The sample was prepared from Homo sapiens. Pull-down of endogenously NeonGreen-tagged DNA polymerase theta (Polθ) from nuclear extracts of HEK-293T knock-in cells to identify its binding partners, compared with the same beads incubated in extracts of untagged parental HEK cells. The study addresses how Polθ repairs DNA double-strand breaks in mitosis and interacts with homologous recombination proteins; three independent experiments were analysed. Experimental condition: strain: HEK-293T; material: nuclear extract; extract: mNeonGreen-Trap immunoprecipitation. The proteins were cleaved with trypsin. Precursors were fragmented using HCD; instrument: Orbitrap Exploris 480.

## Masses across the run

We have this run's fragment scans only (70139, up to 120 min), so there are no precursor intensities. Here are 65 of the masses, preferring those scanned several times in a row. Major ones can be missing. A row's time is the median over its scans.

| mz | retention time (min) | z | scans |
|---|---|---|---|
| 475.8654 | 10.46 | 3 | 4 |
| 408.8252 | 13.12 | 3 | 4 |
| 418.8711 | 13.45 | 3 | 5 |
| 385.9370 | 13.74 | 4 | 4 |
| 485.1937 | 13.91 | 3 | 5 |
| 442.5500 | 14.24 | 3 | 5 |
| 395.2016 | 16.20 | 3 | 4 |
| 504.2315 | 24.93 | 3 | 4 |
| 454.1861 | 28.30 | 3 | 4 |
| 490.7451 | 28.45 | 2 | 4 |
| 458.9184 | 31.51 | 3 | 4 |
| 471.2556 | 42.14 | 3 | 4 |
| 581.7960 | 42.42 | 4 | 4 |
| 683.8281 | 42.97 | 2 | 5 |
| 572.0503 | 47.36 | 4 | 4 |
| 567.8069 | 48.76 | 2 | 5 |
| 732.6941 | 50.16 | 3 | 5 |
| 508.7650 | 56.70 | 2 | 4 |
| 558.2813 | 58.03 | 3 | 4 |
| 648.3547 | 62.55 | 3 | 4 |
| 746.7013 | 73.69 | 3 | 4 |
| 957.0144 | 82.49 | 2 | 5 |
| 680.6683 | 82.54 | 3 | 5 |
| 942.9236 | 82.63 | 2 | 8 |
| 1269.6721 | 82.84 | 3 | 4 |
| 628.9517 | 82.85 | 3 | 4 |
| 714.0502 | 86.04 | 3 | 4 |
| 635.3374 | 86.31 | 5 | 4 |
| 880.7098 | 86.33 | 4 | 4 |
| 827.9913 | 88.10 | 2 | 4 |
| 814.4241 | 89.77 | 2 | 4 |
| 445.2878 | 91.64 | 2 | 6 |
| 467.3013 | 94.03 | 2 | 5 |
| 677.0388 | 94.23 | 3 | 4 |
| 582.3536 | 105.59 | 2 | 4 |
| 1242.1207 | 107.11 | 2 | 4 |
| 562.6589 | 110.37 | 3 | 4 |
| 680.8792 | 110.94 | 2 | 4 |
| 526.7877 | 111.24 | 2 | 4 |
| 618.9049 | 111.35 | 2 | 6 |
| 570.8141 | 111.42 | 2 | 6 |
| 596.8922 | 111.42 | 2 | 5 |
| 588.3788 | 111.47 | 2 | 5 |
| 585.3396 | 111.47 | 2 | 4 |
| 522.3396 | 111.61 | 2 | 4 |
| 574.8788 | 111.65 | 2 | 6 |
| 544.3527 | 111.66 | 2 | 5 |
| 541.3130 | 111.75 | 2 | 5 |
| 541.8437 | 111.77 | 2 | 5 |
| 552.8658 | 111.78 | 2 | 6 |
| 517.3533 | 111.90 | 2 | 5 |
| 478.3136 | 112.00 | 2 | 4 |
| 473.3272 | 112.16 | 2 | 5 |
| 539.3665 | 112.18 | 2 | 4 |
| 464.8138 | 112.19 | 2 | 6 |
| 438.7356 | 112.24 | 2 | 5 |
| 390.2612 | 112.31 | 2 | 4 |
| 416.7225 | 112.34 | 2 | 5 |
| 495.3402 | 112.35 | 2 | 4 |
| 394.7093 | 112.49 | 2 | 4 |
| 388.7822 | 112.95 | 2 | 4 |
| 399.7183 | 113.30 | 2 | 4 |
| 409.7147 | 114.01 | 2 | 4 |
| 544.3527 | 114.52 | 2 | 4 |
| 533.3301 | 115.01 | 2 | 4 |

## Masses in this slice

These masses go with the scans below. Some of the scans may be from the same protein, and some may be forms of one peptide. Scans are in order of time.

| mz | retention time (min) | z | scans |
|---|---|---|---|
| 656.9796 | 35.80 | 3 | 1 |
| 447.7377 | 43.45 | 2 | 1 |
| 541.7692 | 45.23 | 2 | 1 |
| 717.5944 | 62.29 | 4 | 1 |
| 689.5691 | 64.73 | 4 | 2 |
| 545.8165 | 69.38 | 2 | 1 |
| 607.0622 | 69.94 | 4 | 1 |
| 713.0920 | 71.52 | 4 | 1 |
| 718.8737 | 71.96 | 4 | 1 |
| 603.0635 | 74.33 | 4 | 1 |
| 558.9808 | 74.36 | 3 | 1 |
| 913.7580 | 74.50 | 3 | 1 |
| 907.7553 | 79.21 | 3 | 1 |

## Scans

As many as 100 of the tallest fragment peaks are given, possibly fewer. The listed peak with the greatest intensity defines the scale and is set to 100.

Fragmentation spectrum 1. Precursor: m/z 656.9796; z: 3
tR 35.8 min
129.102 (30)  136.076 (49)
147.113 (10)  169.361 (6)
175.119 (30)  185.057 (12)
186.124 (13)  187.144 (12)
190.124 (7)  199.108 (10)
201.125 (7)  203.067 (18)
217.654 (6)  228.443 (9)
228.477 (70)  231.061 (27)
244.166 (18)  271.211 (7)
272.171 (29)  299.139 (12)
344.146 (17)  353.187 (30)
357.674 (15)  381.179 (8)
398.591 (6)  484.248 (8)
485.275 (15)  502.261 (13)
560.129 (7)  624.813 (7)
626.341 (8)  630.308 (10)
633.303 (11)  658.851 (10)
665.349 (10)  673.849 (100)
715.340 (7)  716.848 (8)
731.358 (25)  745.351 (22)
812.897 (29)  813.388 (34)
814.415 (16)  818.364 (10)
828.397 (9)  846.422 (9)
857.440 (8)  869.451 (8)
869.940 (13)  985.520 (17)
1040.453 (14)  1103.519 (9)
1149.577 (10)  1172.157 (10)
Assignment: DDIYDPTYKDKEGPSPK selected as M+1 0.99
Peak identities: y12(2+) 673.85, imm(Y) 136.08, y1-H2O 129.10, y14(2+) 812.90, b2 231.06, y13(2+) 731.36, a2 203.07, y2 244.17, y9 985.52, b3 344.15, y5 485.28, y1 147.11, y12-NH3(2+) 665.35, y15(2+) 869.45, y8 857.44

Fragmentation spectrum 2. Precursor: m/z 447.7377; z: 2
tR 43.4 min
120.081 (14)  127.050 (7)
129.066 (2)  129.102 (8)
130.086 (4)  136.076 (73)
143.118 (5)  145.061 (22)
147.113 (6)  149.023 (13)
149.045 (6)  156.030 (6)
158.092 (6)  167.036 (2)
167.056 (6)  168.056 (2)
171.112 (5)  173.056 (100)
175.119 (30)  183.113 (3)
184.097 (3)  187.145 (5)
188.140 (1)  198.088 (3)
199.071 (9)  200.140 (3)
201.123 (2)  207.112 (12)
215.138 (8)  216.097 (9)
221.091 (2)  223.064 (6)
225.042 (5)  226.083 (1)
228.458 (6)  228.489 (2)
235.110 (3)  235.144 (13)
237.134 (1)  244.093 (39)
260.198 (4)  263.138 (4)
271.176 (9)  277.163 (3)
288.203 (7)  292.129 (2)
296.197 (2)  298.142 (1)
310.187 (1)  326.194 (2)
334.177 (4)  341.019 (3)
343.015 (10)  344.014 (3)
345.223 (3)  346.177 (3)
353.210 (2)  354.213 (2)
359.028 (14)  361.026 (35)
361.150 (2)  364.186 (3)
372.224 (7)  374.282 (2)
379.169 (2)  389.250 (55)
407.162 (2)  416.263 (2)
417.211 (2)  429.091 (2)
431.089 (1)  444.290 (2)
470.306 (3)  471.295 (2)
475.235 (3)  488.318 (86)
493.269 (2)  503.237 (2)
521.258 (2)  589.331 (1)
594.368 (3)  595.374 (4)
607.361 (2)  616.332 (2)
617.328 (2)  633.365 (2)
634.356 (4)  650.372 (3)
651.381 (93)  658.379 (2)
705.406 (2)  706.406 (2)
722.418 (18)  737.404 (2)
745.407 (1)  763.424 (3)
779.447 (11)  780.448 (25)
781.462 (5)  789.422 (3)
Assignment: DGSFTVLR 0.80; alternatively DGSFVTLR 0.15
Two adjacent residues could be the other way round.
Peak identities for the first candidate: b2 173.06, y4 488.32, y1 175.12, a2 145.06, y6 722.42, imm(F) 120.08, y7 779.45, y2-NH3 271.18, y2 288.20, y1-NH3 158.09, y4-H2O 470.31, y4-NH3 471.30, GSF internal 292.13

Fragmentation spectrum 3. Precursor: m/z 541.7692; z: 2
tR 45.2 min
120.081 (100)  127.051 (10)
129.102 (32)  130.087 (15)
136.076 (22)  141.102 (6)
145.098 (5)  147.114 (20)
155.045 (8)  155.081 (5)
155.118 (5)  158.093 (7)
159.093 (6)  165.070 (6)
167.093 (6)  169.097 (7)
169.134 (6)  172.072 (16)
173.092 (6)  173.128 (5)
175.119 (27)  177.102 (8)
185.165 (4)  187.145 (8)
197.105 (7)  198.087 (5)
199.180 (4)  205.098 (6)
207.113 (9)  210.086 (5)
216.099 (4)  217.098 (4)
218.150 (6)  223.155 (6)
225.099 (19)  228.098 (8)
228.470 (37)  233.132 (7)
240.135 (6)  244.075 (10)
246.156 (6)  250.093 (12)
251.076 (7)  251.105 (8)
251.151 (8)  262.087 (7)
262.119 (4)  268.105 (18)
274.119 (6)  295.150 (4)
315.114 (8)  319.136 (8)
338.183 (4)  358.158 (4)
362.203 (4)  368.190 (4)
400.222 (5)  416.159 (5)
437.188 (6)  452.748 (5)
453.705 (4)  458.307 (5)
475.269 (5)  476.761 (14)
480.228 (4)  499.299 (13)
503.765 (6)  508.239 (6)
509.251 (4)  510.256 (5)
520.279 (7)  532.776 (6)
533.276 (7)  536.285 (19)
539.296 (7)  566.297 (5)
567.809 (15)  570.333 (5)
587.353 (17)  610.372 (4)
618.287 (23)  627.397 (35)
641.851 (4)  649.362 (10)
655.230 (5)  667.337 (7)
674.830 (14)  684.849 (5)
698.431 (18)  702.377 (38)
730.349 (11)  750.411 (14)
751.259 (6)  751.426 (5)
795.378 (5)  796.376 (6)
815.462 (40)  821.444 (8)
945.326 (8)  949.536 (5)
Assignment: GCTATLGNFAK 0.99
Peak identities: imm(F) 120.08, y1-H2O 129.10, y1 147.11, y5 536.29, y1-NH3 130.09, y7 750.41, y6 649.36, b3-H2O 244.08, b4-H2O 315.11, y8 821.44, b3 262.09, y2 218.15, b5-H2O 416.16, y9-H2O(2+) 452.75

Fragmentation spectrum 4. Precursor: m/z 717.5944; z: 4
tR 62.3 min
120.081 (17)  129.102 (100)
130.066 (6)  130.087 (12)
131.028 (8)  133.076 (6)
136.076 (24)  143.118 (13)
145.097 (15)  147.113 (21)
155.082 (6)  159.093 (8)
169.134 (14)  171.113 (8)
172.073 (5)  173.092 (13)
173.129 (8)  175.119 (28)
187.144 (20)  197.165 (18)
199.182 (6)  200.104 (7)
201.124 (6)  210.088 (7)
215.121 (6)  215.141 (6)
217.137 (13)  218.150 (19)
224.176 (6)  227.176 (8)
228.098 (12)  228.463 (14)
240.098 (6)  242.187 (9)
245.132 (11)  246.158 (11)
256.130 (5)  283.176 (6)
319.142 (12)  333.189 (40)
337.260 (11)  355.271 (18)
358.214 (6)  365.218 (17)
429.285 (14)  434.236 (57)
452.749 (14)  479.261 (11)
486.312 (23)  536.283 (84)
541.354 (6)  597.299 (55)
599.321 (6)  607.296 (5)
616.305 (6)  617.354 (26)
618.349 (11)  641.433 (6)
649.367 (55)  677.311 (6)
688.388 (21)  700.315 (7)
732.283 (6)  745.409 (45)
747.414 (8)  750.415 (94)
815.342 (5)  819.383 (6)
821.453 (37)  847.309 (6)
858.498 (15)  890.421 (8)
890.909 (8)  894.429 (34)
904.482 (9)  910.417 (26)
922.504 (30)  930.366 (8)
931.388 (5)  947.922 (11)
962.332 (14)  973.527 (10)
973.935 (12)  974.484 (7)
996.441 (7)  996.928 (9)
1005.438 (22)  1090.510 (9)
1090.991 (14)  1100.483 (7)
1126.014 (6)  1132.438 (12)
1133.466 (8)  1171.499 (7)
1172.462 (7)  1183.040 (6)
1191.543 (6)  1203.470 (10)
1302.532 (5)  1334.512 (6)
Compared with scan 3, the neutral mass is about 1784.82 Da heavier. Shared peaks include scan 3's y1, y2, y5, y6, y7 and y8.
Assignment: KLLMM[+15.9949]AGIDDCYTSARGCTATLGNFAK 0.85
Peak identities: y1-H2O 129.10, y7 750.42, y5 536.28, y6 649.37, y8 821.45, y9 922.50, imm(Y) 136.08, b4 486.31, y1 147.11, y2 218.15, b3 355.27, imm(F) 120.08, y3 365.22, y9-H2O(2+) 452.75, b3-H2O(2+) 169.13, y1-NH3 130.09, GNF internal 319.14, b3-H2O 337.26, y4 479.26, b2 242.19, y9-H2O 904.48, y2-NH3 201.12, b2-H2O 224.18, LLM internal 358.21

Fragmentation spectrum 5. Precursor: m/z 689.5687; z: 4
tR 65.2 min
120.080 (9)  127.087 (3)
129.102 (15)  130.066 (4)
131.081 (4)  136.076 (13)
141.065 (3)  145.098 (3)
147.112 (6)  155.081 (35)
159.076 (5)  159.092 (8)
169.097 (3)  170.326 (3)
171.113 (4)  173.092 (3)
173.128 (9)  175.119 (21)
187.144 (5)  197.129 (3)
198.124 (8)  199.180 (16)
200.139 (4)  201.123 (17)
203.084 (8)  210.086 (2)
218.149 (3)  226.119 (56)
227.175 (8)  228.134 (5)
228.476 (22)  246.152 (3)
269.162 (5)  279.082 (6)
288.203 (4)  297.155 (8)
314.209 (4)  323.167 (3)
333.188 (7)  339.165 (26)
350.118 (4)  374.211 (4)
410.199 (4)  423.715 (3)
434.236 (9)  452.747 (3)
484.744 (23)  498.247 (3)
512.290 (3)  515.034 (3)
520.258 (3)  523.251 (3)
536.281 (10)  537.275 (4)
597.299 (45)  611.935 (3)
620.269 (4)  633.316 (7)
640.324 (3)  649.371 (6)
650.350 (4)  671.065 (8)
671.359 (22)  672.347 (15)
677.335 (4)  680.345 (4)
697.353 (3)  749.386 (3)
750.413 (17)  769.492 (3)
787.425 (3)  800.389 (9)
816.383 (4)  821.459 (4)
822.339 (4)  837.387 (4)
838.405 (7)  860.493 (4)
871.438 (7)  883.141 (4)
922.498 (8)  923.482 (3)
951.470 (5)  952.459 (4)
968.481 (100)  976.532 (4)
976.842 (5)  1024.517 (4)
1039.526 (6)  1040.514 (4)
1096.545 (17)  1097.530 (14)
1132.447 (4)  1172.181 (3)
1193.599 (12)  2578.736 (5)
Relative to scan 4, the neutral mass is about 112.10 Da lighter. The peaks in common include that scan's y1, y2, y5, y6, y7, y8 and y9. Shifted by that mass: scan 4's b4 to 374.21 (b3 here).
Assignment: LLM[+15.9949]M[+15.9949]AGIDDCYTSARGCTATLGNFAK 0.90
Peak identities: y2-NH3 201.12, y7 750.41, a2 199.18, y1-H2O 129.10, imm(Y) 136.08, y5 536.28, imm(F) 120.08, b2 227.18, y9 922.50, y1 147.11, y6 649.37, y2-H2O 200.14, b3 374.21, y8 821.46, y9-H2O(2+) 452.75, y15(2+) 749.39, y2 218.15

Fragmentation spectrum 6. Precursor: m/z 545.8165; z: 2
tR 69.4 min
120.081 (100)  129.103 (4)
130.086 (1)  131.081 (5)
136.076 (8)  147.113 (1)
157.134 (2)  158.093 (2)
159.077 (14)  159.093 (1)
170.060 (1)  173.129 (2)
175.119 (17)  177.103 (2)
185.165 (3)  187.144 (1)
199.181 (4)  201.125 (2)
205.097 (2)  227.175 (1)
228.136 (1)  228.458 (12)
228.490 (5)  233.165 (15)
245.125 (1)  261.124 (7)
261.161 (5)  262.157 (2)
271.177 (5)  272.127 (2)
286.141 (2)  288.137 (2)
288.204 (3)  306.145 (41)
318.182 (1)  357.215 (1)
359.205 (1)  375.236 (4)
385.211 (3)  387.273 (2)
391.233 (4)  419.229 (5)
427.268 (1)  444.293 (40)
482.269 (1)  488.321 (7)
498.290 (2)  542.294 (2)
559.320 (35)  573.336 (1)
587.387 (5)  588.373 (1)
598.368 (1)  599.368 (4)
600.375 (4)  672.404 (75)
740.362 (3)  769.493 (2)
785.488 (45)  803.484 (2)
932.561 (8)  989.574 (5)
Assignment: ASFIVGIDLR 0.55; alternatively ASFVIGIDLR 0.20
Two adjacent residues could be the other way round.
Peak identities for the first candidate: imm(F) 120.08, y6 672.40, y7 785.49, b3 306.15, y1 175.12, FI-CO internal 233.17, b2 159.08, y8 932.56, a2 131.08, FI internal 261.16, y2-NH3 271.18, b4 419.23, a4 391.23, y2 288.20, VGID internal 385.21, b3-H2O 288.14, GID internal 286.14, y1-NH3 158.09, y5 573.34

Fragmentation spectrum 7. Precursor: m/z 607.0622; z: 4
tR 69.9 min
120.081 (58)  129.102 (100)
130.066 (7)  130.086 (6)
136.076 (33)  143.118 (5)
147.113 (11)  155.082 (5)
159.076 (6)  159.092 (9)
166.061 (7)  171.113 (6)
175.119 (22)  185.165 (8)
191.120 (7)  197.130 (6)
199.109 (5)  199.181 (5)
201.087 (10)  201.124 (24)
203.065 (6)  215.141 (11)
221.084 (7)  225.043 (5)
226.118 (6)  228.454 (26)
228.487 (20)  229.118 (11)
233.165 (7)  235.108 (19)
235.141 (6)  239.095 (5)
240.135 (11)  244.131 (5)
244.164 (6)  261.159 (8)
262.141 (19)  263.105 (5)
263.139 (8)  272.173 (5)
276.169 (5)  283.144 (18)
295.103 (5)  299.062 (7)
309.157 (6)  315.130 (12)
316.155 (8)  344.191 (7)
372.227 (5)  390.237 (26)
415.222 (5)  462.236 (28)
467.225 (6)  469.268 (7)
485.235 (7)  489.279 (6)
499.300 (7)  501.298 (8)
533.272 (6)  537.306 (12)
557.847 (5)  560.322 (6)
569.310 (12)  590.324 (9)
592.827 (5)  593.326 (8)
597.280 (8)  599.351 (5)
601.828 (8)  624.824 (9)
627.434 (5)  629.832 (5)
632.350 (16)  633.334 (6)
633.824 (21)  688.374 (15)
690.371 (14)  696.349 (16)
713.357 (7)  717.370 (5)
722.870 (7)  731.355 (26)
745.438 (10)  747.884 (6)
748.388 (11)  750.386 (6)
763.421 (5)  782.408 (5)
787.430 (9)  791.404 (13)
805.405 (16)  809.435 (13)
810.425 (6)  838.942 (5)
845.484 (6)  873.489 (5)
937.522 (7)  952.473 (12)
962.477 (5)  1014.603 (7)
Assignment: EKGSTLDLSDLEAEKLVM[+15.9949]FQR 0.99
Peak identities: imm(F) 120.08, b7 731.36, y1 175.12, y10(2+) 633.82, y5-CH4SO 632.35, y5 696.35, y11(2+) 690.37, y6 809.44, y13(2+) 791.40, y9-CH4SO(2+) 537.31, y9(2+) 569.31, b2-H2O 240.14, y12(2+) iso1 748.39, y6-CH4SO 745.44, y10-H2O(2+) 624.82, y4 597.28, y10-CH4SO(2+) 601.83, y7(2+) 469.27, y7 937.52, b5-H2O 485.24, y12(2+) 747.88, y14-H2O(2+) 838.94

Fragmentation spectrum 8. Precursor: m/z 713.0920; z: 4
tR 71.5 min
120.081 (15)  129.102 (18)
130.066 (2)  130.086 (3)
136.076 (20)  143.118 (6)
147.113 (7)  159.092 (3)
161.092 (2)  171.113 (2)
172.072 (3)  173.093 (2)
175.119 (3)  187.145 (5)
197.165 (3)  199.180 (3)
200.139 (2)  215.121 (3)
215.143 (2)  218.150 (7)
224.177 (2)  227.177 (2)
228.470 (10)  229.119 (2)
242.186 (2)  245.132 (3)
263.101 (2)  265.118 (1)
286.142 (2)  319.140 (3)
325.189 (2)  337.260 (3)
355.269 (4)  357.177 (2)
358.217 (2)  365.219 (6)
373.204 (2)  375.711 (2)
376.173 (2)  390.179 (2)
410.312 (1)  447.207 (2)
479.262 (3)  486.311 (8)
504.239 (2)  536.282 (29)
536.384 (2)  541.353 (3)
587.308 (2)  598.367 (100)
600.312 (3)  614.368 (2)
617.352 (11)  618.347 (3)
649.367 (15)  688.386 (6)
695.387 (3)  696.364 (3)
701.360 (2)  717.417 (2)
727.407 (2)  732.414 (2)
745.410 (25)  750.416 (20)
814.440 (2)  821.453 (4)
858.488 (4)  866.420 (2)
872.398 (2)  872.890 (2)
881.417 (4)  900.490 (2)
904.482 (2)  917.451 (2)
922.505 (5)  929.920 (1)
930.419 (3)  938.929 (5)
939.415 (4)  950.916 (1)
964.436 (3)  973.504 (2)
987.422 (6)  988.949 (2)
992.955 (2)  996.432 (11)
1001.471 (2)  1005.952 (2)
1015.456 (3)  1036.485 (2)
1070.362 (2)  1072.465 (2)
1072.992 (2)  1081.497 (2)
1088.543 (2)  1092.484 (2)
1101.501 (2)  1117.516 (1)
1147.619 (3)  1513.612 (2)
Assignment: KLLMM[+15.9949]AGID[-18.0106]DCYTSARGCTATLGNFAK 0.10; alternatively KLLMM[+15.9949]AGIDD[-18.0106]CYTSARGCTATLGNFAK 0.10; alternatively KLLMM[+15.9949]AGIDDCYT[-18.0106]SARGCTATLGNFAK 0.10; alternatively KLLMM[+15.9949]AGIDDCYTS[-18.0106]ARGCTATLGNFAK 0.05
Too few site-determining ions to place the modification firmly.
Peak identities for the first candidate: y5 536.28, y7 750.42, imm(Y) 136.08, y1-H2O 129.10, y6 649.37, imm(F) 120.08, b4 486.31, y2 218.15, y1 147.11, y3 365.22, y9 922.51, b3 355.27, y8 821.45, GNF internal 319.14, b3-H2O 337.26, b18(2+) 964.44, y1-NH3 130.09, y4 479.26, b19-H2O(2+) 1005.95, b21-NH3(2+) 1092.48, y9-H2O 904.48, b2 242.19, y6(2+) 325.19, LLM internal 358.22, y7(2+) 375.71, y2-H2O 200.14, GNFA internal 390.18, b2-H2O 224.18

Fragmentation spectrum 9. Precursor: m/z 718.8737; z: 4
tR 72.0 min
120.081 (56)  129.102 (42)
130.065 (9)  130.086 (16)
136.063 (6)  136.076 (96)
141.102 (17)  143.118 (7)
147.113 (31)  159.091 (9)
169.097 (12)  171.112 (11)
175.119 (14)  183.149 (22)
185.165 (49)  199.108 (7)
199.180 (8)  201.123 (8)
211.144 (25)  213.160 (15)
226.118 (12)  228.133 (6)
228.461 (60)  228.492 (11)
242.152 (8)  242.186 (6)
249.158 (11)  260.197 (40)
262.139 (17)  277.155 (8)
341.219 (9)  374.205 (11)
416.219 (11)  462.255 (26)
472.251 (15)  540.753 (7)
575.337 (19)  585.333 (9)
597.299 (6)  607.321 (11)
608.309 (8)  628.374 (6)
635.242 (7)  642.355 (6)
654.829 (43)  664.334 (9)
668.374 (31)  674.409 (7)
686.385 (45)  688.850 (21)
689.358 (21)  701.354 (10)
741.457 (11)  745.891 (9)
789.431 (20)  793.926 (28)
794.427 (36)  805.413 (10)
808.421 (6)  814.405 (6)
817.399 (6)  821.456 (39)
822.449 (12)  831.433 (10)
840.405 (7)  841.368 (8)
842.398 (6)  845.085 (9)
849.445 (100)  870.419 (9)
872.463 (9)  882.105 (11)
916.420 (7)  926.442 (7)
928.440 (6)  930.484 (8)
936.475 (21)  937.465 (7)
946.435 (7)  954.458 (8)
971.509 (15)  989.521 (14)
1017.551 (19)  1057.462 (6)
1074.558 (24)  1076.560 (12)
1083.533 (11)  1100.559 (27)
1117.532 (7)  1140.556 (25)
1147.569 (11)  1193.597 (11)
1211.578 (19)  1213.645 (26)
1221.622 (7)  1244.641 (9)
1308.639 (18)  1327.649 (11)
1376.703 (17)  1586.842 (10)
Assignment: VLQNGGDKLETMPLYLEDDIRPDIK 0.90
Peak identities: imm(Y) 136.08, a2 185.17, y1-H2O 129.10, y2 260.20, b8-H2O 794.43, y1 147.11, y13(2+) 793.93, y9 1100.56, y10 1213.65, y11(2+) 688.85, y11 1376.70, y1-NH3 130.09, y8 971.51, b2 213.16, y6 741.46, y9-NH3 1083.53, y10(2+) 607.32, PLY internal 374.21, y13 1586.84, b3 341.22, y5 628.37, y2-H2O 242.19
Further peaks fit a co-eluting peptide: VRTDITYPAGFM[+15.9949]DVISIDK (3+, m/z 719.70): y2 262.14, y4 462.26, b4 472.25, y5 575.34, b5 585.33, y6 674.41, b6 686.39, y7 789.43, b7 849.45, y8 936.48, b10 1074.56, y10 1140.56, b11 1221.62

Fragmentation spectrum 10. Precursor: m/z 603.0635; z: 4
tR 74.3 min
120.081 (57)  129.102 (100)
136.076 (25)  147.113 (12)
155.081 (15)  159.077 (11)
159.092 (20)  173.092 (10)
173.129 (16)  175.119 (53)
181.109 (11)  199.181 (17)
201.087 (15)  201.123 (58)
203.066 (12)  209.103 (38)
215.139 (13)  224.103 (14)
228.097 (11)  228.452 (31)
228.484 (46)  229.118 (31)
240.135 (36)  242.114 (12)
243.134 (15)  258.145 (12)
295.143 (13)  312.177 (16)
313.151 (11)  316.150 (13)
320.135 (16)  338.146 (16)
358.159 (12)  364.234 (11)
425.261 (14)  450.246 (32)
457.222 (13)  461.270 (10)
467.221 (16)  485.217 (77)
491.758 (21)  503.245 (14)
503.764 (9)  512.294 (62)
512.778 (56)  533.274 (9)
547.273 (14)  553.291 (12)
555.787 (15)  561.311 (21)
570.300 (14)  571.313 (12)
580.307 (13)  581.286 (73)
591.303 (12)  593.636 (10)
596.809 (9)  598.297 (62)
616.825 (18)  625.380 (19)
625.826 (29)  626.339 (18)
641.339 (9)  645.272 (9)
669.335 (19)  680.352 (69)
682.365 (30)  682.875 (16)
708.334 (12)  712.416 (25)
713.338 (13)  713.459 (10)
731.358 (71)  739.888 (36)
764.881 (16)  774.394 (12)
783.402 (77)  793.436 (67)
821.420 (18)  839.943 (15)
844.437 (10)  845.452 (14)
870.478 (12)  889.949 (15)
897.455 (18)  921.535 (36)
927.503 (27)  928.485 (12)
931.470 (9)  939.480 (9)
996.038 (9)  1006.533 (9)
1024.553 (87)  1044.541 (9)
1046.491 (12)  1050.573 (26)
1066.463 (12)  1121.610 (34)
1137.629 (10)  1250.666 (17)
Compared with scan 7, this peptide measures about 15.99 Da lighter. The peaks in common include scan 7's b7 and y1. Moved by the same mass, divided by the ion's charge: scan 7's y4 to 581.29, y5 to 680.35, y6 to 793.44, y7 to 921.54, y7(2+) to 461.27.
Assignment: EKGSTLDLSDLEAEKLVMFQR 0.99
Peak identities: y13(2+) 783.40, y4 581.29, b7 731.36, y5 680.35, y6 793.44, imm(F) 120.08, y1 175.12, b2-H2O 240.14, y7 921.54, y12(2+) 739.89, y9 1121.61, y3 450.25, y11(2+) 682.37, y10(2+) 625.83, y8 1050.57, y9(2+) 561.31, y10-H2O(2+) 616.83, y15(2+) 897.46, y10 1250.67, y14(2+) 839.94, b5 503.25, DLS internal 316.15, b7-H2O 713.34, y13-H2O(2+) 774.39, DLE internal 358.16, b2 258.15, b10 1046.49, y7(2+) 461.27, b8 844.44, b9 931.47

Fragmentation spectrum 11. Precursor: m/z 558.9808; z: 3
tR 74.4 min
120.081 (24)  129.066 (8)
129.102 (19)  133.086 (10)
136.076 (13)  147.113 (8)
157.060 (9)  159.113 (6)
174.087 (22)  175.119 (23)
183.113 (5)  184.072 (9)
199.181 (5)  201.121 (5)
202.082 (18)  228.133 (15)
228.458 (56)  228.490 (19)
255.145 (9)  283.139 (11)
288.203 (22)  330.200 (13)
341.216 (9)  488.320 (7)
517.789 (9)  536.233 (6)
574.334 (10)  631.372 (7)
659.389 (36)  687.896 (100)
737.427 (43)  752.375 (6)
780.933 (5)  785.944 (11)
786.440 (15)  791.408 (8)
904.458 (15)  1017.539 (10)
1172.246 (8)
Assignment: NSVGGLLLFDITNRR 0.99
Peak identities: y12(2+) 687.90, y13(2+) 737.43, y5 659.39, imm(F) 120.08, y1 175.12, a2 174.09, b2 202.08, y7-NH3 904.46, GGL internal 228.13, y5(2+) 330.20, b3-H2O 283.14, y9(2+) 574.33, y8-NH3 1017.54, GGLL internal 341.22, y8(2+) 517.79, b2-H2O 184.07, y14(2+) 780.93

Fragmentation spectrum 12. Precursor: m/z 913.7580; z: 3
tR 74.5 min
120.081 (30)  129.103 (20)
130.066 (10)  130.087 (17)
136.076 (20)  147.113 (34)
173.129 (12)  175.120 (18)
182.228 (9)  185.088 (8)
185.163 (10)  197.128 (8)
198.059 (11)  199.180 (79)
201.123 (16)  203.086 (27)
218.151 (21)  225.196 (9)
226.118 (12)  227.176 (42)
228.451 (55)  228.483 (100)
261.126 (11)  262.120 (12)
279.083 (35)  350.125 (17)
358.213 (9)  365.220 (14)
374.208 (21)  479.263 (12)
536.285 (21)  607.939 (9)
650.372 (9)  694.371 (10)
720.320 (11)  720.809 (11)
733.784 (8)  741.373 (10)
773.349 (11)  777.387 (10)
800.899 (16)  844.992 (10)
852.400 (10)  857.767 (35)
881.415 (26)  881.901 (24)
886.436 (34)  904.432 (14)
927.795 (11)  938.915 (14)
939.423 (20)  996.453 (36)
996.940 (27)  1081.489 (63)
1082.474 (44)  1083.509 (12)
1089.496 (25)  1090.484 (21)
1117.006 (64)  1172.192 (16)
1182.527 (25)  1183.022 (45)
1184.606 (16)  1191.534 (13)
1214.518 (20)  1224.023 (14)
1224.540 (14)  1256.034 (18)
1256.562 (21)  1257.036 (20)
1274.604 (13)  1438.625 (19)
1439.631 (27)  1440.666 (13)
Compared with scan 5, the neutral mass is about 15.99 Da lighter. Shared peaks include scan 5's b2, y1, y2 and y5.
Assignment: LLMM[+15.9949]AGIDDCYTSARGCTATLGNFAK 0.80; alternatively LLM[+15.9949]MAGIDDCYTSARGCTATLGNFAK 0.10
Too few site-determining ions to place the modification firmly.
Peak identities for the first candidate: a2 199.18, y23-NH3(2+) 1183.02, b2 227.18, y1 147.11, imm(F) 120.08, y23-H2O(2+) 1182.53, y2 218.15, y5 536.29, y1-H2O 129.10, imm(Y) 136.08, MM[+15.9949]A internal 350.13, y1-NH3 130.09, y2-NH3 201.12, y3 365.22, y23(2+) 1191.53, y4 479.26

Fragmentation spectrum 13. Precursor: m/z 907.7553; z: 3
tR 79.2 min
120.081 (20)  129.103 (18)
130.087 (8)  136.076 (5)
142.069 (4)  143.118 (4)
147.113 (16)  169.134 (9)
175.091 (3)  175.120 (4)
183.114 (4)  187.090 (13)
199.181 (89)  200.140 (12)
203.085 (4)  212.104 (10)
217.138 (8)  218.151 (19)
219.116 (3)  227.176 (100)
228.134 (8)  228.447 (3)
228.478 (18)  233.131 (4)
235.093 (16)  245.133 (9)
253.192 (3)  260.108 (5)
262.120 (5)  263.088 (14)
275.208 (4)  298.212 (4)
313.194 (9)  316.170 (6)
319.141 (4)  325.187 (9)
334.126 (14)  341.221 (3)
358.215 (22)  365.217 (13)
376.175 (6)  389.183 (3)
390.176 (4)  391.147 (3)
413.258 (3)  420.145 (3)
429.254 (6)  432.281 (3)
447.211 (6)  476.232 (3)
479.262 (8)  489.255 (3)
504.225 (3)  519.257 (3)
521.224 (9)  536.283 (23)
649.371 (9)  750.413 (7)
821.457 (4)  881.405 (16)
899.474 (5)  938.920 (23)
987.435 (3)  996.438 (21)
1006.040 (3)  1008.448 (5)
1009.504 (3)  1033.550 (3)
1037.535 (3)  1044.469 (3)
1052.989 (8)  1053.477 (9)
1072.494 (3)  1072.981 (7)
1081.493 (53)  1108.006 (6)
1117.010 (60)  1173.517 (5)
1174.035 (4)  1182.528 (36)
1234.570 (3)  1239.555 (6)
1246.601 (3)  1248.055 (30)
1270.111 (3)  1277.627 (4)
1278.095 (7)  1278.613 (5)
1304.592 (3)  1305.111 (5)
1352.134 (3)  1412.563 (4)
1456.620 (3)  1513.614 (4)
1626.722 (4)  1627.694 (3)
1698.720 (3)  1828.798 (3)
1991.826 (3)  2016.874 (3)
Assignment: LLMM[+15.9949]AGIDD[-18.0106]CYTSARGCTATLGNFAK 0.10; alternatively LLMM[+15.9949]AGID[-18.0106]DCYTSARGCTATLGNFAK 0.10; alternatively LLMM[+15.9949]AGIDDCYT[-18.0106]SARGCTATLGNFAK 0.05; alternatively LLMM[+15.9949]AGIDDCYTSARGCT[-18.0106]ATLGNFAK 0.05
Too few site-determining ions to place the modification firmly.
Peak identities for the first candidate: b2 227.18, a2 199.18, y23(2+) 1182.53, y24(2+) 1248.06, y5 536.28, b3 358.22, imm(F) 120.08, y2 218.15, y1-H2O 129.10, y1 147.11, y3 365.22, y2-H2O 200.14, y6 649.37, LM internal 245.13, y6(2+) 325.19, y1-NH3 130.09, LM-CO internal 217.14, y4 479.26, y7 750.41, y24-NH3(2+) 1239.56, imm(Y) 136.08, NF internal 262.12, y23-H2O(2+) 1173.52, y3(2+) 183.11, GNFA internal 390.18, GNF internal 319.14, y8 821.46, y5-NH3 519.26, y25(2+) 1304.59

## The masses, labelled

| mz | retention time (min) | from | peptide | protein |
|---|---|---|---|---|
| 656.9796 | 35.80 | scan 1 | DDIYDPTYKDKEGPSPK selected as M+1 | SCD |
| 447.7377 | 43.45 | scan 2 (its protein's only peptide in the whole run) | DGSFTVLR (uncertain) | EML5, if the peptide is right (rests on one peptide) |
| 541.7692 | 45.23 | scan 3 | GCTATLGNFAK | RPS2 |
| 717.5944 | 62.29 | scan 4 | KLLMM[+15.9949]AGIDDCYTSARGCTATLGNFAK | RPS2 |
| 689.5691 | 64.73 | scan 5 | LLM[+15.9949]M[+15.9949]AGIDDCYTSARGCTATLGNFAK | RPS2 |
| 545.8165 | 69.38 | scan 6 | ASFIVGIDLR (uncertain) | - |
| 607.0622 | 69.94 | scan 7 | EKGSTLDLSDLEAEKLVM[+15.9949]FQR | SCD |
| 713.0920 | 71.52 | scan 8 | KLLMM[+15.9949]AGID[-18.0106]DCYTSARGCTATLGNFAK (only a guess) | RPS2, if the peptide is right |
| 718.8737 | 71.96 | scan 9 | VLQNGGDKLETMPLYLEDDIRPDIK | SCD |
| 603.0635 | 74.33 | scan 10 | EKGSTLDLSDLEAEKLVMFQR | SCD |
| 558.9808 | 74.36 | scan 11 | NSVGGLLLFDITNRR | RAB39B |
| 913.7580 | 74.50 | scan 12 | LLMM[+15.9949]AGIDDCYTSARGCTATLGNFAK (site uncertain) | RPS2 |
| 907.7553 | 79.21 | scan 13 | LLMM[+15.9949]AGIDD[-18.0106]CYTSARGCTATLGNFAK (only a guess) | RPS2, if the peptide is right |

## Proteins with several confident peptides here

- Scans 1, 7, 9 and 10: 3 peptides of Stearoyl-CoA desaturase (SCD, O00767). These scans cover residues 27-68 and 195-215 of its 359 residues.
- Scans 3, 4, 5 and 12: 3 peptides of Small ribosomal subunit protein uS5 (RPS2, P15880). These scans cover residues 212-238 of its 293 residues. Scans 8 and 13 may belong here too.